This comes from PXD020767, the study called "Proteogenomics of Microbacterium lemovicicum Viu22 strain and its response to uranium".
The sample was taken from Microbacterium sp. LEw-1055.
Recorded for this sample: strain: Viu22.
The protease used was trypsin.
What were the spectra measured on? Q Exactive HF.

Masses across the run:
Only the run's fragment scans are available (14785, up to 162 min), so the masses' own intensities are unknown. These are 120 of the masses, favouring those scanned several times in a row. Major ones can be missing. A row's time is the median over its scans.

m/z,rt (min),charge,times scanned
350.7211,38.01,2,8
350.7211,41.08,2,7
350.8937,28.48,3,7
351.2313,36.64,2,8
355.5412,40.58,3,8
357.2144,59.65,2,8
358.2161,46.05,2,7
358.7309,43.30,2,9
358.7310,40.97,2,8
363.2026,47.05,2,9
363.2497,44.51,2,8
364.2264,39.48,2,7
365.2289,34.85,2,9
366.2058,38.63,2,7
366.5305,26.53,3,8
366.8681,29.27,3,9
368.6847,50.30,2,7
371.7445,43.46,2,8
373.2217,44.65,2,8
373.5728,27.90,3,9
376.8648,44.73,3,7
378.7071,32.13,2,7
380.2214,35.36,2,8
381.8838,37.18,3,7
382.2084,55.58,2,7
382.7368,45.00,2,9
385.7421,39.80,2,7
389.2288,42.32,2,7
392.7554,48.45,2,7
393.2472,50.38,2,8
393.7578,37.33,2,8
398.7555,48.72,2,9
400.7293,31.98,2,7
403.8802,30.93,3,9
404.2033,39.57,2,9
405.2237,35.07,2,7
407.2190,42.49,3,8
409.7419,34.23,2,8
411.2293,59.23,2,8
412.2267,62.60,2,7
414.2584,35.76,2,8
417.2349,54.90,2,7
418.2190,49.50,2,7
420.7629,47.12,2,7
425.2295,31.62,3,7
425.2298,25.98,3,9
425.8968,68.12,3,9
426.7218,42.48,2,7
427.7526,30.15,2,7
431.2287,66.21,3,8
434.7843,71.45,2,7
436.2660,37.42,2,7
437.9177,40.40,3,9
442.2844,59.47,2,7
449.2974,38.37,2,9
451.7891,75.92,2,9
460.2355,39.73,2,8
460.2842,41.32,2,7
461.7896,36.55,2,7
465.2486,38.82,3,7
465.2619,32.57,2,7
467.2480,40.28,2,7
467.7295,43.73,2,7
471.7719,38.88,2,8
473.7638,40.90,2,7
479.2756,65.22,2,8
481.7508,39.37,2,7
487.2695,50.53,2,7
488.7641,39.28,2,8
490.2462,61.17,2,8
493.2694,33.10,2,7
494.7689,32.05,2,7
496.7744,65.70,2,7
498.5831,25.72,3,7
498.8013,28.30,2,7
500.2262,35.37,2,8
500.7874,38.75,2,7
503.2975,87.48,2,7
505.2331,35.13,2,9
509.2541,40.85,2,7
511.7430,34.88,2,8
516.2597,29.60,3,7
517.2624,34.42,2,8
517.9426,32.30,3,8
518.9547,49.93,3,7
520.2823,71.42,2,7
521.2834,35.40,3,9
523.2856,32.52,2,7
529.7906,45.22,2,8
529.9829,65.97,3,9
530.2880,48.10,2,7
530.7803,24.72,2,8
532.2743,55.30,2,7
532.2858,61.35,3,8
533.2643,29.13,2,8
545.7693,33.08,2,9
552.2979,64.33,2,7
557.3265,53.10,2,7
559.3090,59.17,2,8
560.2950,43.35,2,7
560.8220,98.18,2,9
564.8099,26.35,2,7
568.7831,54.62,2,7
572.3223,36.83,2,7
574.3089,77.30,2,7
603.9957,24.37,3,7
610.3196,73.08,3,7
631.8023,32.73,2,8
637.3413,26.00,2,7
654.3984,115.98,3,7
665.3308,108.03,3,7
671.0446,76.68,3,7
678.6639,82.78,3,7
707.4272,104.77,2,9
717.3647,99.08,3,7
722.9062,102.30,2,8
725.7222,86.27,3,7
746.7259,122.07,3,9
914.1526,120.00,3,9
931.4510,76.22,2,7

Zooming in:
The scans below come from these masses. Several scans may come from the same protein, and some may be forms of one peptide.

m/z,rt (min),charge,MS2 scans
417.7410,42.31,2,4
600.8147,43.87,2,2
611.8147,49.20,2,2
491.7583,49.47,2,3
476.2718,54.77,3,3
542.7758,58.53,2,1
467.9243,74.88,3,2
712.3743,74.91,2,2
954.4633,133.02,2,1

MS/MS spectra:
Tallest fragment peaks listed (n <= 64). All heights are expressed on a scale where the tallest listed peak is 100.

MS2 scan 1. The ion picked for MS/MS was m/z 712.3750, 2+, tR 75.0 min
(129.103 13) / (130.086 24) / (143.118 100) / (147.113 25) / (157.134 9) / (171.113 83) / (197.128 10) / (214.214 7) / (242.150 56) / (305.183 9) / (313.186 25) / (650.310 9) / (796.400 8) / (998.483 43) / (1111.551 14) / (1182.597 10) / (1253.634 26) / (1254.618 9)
Peak identities: 147.113 = y1 +K | 305.183 = y3 +SA | 998.483 = y9 | 1111.551 = y10 +I | 1182.597 = y11 +A | 1253.634 = y12 +A | 171.113 = b2 +AV | 242.150 = b3 +A | 313.186 = b4 +A | 650.310 = b7 +ISD(na) | 129.103 = y1-H2O | 130.086 = y1-NH3 | 143.118 = a2
Proposed peptide: AVAAISDELLNSAK with a sodium ion in place of a proton (+21.982 Da); the site is not settled [0.90]

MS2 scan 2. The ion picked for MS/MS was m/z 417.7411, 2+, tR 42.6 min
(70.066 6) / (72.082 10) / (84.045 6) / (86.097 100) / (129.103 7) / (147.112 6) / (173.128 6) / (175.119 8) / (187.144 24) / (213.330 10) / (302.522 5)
Peak identities: -
Proposed peptide: not identified

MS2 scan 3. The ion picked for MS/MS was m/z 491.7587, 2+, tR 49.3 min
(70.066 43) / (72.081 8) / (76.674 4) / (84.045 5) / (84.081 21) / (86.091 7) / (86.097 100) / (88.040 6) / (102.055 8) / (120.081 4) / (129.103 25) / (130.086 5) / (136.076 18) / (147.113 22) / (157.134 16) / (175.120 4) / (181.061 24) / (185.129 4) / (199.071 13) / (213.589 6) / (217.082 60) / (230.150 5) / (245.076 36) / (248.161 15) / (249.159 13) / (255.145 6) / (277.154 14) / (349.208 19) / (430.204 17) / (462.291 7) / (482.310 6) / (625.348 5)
Peak identities: 147.113 = y1 +K | 248.161 = y2 +T | 349.208 = y3 +T | 462.291 = y4 +I | 245.076 = b2 +DE | 129.103 = y1-H2O | 130.086 = y1-NH3 | 230.150 = y2-H2O | 88.040 = a1 | 217.082 = a2 | 249.159 = int. LY-CO | 277.154 = int. LY | 84.045 = imm(E-H2O) | 84.081 = imm(K-NH3) | 86.097 = imm(L/I) | 102.055 = imm(E) | 136.076 = imm(Y)
Proposed peptide: DELYITTK [0.99]

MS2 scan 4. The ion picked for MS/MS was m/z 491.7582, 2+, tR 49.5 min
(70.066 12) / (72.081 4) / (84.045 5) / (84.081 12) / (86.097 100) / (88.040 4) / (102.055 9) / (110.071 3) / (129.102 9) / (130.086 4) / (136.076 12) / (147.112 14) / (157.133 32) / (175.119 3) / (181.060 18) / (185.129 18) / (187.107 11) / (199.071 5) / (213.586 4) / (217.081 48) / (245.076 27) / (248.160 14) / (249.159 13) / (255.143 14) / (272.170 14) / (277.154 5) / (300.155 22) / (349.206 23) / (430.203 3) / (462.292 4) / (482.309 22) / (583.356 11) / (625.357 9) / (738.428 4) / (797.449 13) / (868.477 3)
The same precursor as scan 3 and at about the same time. Recurring here: that scan's b2, y1, y2, y3 and y4.
Peak identities: 147.112 = y1 +K | 248.160 = y2 +T | 349.206 = y3 +T | 462.292 = y4 +I | 625.357 = y5 +Y | 738.428 = y6 +L | 245.076 = b2 +DE | 129.102 = y1-H2O | 130.086 = y1-NH3 | 88.040 = a1 | 217.081 = a2 | 249.159 = int. LY-CO | 277.154 = int. LY | 84.045 = imm(E-H2O) | 84.081 = imm(K-NH3) | 86.097 = imm(L/I) | 102.055 = imm(E) | 136.076 = imm(Y)
Proposed peptide: DELYITTK [0.99]
Looks chimeric with: LADVTPIPR/2 at m/z 491.29, with 175.119 = y1 | 185.129 = b2 | 272.170 = y2 | 300.155 = b3 | 482.309 = y4 | 583.356 = y5 | 797.449 = y7

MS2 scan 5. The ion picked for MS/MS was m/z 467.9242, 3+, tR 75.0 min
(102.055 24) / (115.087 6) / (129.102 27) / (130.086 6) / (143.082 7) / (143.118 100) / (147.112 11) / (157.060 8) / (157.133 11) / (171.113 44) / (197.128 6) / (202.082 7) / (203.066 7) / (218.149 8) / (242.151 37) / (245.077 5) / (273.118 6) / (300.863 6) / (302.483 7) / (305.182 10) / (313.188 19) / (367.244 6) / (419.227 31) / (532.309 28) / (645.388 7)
Compared with scan 1, this peptide measures about 21.98 Da lighter. Shared peaks include that scan's b2, b3, b4, y1 and y3.
Peak identities: 147.112 = y1 +K | 218.149 = y2 +A | 305.182 = y3 +S | 419.227 = y4 +N | 532.309 = y5 +L | 645.388 = y6 +L | 171.113 = b2 +AV | 242.151 = b3 +A | 313.188 = b4 +A | 129.102 = y1-H2O | 130.086 = y1-NH3 | 143.118 = a2 | 115.087 = int. AA-CO | 143.082 = int. AA | 202.082 = int. NS | 203.066 = int. SD | 245.077 = int. DE | 273.118 = int. NSA | 102.055 = imm(E)
Proposed peptide: AVAAISDELLNSAK [0.99]

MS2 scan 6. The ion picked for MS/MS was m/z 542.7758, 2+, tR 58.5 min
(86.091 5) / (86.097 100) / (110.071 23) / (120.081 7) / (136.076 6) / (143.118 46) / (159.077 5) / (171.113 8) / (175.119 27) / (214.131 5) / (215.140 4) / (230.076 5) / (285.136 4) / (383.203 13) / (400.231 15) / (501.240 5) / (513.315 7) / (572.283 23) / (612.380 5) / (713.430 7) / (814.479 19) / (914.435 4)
Peak identities: 175.119 = y1 +R | 572.283 = y4 +AYY | 914.435 = y7 +DNI | 171.113 = b2 +GI | 143.118 = a2 | 230.076 = int. DN | 86.097 = imm(L/I) | 136.076 = imm(Y)
Proposed peptide: GIDNIAYYR [0.99]
Looks chimeric with: TGITTVIPGAR/2 at m/z 543.32, with 159.077 = b2 | 400.231 = y4 | 513.315 = y5 | 612.380 = y6 | 713.430 = y7 | 814.479 = y8

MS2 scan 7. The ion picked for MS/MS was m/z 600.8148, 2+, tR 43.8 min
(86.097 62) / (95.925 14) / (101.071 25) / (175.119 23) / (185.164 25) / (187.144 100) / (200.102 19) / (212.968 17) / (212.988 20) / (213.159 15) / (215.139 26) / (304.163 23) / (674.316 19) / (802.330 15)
Peak identities: 175.119 = y1 +R | 304.163 = y2 +E | 674.316 = y6 | 215.139 = b2 +TL | 187.144 = a2 | 200.102 = int. AQ | 86.097 = imm(L/I) | 101.071 = imm(Q)
Proposed peptide: TLAQITGPDER [0.90]

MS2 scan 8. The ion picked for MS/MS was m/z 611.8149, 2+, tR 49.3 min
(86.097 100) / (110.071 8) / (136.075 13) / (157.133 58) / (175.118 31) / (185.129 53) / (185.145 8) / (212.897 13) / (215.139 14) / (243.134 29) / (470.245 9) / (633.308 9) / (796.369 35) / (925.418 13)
Peak identities: 175.118 = y1 +R | 470.245 = y4 +SAH | 633.308 = y5 +Y | 796.369 = y6 +Y | 925.418 = y7 +E | 185.129 = b2 +AL | 157.133 = a2 | 215.139 = int. LE-CO | 243.134 = int. LE | 86.097 = imm(L/I) | 110.071 = imm(H) | 136.075 = imm(Y)
Proposed peptide: ALLEYYSAHR [0.99]

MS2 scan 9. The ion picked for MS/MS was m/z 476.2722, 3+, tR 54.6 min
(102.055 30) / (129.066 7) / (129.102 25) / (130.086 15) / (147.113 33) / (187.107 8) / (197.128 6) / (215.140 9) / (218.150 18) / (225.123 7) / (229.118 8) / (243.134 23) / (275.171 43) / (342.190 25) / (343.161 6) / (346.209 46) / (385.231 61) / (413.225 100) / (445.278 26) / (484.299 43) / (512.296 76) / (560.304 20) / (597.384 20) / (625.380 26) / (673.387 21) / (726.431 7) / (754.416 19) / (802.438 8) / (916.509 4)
Peak identities: 147.113 = y1 +K | 218.150 = y2 +A | 275.171 = y3 +G | 346.209 = y4 +A | 445.278 = y5 +V | 560.304 = y6 +D | 673.387 = y7 +L | 802.438 = y8 +E | 342.190 = b3 +RAN | 413.225 = b4 +A | 512.296 = b5 +V | 625.380 = b6 +L | 754.416 = b7 +E | 129.102 = y1-H2O | 130.086 = y1-NH3 | 385.231 = a4 | 484.299 = a5 | 597.384 = a6 | 726.431 = a7 | 129.066 = int. AG | 215.140 = int. LE-CO | 225.123 = int. LE-H2O | 229.118 = int. LD | 243.134 = int. LE | 343.161 = int. DVAG | 102.055 = imm(E)
Proposed peptide: RANAVLELDVAGAK [0.99]

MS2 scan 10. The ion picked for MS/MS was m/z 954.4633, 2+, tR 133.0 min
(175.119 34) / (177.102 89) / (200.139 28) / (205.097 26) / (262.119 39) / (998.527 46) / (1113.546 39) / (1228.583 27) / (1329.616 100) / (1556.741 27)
Peak identities: 175.119 = y1 +R | 998.527 = y8 | 1113.546 = y9 +D | 1228.583 = y10 +D | 1329.616 = y11 +T | 1556.741 = y13 +NL | 205.097 = b2 +GF | 177.102 = a2 | 262.119 = int. FN
Proposed peptide: GFFNLTDDTESFFVLR [0.90]

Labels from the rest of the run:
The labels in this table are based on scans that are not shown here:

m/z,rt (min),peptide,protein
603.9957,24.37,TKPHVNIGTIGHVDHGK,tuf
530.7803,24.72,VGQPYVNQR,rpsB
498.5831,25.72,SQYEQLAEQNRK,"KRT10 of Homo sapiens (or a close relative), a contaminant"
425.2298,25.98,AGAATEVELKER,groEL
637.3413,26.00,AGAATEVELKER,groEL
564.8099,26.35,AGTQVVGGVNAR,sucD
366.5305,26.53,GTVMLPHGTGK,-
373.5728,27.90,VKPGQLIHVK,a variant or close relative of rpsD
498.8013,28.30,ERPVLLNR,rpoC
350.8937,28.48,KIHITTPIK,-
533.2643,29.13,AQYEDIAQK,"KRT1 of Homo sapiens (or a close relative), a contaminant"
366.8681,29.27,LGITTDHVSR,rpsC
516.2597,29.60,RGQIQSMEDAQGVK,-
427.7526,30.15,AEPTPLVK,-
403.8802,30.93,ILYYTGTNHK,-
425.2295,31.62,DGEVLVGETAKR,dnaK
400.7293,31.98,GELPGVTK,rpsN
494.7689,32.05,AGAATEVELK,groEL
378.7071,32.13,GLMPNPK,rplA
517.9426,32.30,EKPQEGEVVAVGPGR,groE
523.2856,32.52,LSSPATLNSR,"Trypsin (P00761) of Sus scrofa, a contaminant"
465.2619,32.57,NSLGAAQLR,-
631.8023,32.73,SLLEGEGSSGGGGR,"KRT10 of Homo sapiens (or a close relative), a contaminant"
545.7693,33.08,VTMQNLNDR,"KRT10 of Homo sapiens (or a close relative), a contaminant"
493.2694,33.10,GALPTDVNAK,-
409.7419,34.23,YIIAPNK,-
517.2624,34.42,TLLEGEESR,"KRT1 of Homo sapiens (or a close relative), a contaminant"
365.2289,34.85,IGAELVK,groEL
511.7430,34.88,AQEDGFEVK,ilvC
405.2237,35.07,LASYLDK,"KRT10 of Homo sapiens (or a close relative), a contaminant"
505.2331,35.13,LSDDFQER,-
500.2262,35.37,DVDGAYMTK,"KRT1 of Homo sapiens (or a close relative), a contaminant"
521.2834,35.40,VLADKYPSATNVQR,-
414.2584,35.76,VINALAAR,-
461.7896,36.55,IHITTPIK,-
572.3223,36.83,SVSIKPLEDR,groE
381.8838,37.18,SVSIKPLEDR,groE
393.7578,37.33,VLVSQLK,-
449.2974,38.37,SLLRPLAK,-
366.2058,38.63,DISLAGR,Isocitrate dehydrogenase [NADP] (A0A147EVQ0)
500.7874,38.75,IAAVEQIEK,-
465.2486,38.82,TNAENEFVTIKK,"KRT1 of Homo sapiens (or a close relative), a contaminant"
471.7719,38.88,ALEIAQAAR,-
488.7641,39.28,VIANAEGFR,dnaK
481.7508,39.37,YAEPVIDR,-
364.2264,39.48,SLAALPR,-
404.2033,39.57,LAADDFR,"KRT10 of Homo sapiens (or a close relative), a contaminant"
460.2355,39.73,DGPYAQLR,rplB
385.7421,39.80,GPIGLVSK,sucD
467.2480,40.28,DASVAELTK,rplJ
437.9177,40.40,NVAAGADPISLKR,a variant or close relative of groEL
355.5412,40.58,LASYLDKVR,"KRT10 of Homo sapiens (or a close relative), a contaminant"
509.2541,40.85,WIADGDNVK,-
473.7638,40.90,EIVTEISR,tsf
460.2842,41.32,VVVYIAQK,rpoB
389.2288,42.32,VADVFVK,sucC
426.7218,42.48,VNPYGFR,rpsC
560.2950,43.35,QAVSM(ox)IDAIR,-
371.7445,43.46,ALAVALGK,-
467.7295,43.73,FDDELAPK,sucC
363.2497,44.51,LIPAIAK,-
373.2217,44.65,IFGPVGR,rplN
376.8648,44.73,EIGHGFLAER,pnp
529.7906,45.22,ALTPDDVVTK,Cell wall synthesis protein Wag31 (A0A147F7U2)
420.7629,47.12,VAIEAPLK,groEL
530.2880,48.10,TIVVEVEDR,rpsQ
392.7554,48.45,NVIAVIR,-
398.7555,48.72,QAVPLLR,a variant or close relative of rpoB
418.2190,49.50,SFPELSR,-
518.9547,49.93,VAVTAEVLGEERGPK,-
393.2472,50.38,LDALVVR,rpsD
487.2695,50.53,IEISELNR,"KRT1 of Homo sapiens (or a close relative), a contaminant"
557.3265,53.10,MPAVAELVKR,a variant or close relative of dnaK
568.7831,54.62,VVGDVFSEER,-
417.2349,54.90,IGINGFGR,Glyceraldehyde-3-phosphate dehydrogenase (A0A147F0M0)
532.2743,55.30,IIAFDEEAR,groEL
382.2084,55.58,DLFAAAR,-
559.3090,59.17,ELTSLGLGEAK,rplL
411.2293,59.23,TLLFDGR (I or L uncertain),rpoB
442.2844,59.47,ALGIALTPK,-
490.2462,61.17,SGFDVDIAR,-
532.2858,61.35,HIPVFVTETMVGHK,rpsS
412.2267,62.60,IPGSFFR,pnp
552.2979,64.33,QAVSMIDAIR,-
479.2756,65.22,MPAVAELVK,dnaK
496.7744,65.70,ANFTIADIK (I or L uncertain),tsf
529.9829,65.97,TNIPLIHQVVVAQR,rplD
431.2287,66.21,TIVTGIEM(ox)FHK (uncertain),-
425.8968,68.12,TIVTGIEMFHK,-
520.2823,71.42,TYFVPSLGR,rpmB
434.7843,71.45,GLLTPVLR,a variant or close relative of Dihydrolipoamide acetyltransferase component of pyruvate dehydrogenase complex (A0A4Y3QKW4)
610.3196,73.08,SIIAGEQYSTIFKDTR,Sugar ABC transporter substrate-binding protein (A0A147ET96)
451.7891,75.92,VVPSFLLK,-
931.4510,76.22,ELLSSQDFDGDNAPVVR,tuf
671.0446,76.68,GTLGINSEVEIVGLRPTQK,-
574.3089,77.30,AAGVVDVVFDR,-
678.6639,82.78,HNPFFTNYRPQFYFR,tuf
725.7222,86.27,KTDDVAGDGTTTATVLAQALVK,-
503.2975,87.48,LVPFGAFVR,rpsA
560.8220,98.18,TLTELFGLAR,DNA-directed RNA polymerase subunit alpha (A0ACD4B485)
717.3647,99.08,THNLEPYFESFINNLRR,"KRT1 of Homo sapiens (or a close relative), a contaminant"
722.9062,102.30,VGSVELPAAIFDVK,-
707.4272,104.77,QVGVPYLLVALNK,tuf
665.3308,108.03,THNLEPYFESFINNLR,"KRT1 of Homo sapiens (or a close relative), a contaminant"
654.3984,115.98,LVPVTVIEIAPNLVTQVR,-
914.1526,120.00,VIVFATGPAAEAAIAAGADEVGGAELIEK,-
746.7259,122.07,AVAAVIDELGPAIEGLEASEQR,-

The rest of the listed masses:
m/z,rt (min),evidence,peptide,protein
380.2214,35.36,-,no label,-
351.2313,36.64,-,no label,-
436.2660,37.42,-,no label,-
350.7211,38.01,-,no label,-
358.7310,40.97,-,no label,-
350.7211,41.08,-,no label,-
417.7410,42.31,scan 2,no label,-
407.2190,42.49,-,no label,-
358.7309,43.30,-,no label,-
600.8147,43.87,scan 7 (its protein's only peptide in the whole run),TLAQITGPDER,murF (rests on one peptide)
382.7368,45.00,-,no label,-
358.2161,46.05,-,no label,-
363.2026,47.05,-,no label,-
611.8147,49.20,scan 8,ALLEYYSAHR,-
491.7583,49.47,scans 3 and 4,DELYITTK,-
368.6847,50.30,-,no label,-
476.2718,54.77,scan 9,RANAVLELDVAGAK,-
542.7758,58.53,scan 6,GIDNIAYYR,-
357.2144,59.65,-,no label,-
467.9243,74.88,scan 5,AVAAISDELLNSAK,-
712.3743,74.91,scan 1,AVAAISDELLNSAK + a sodium ion in place of a proton (+21.982 Da) (site open),-
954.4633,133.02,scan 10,GFFNLTDDTESFFVLR,-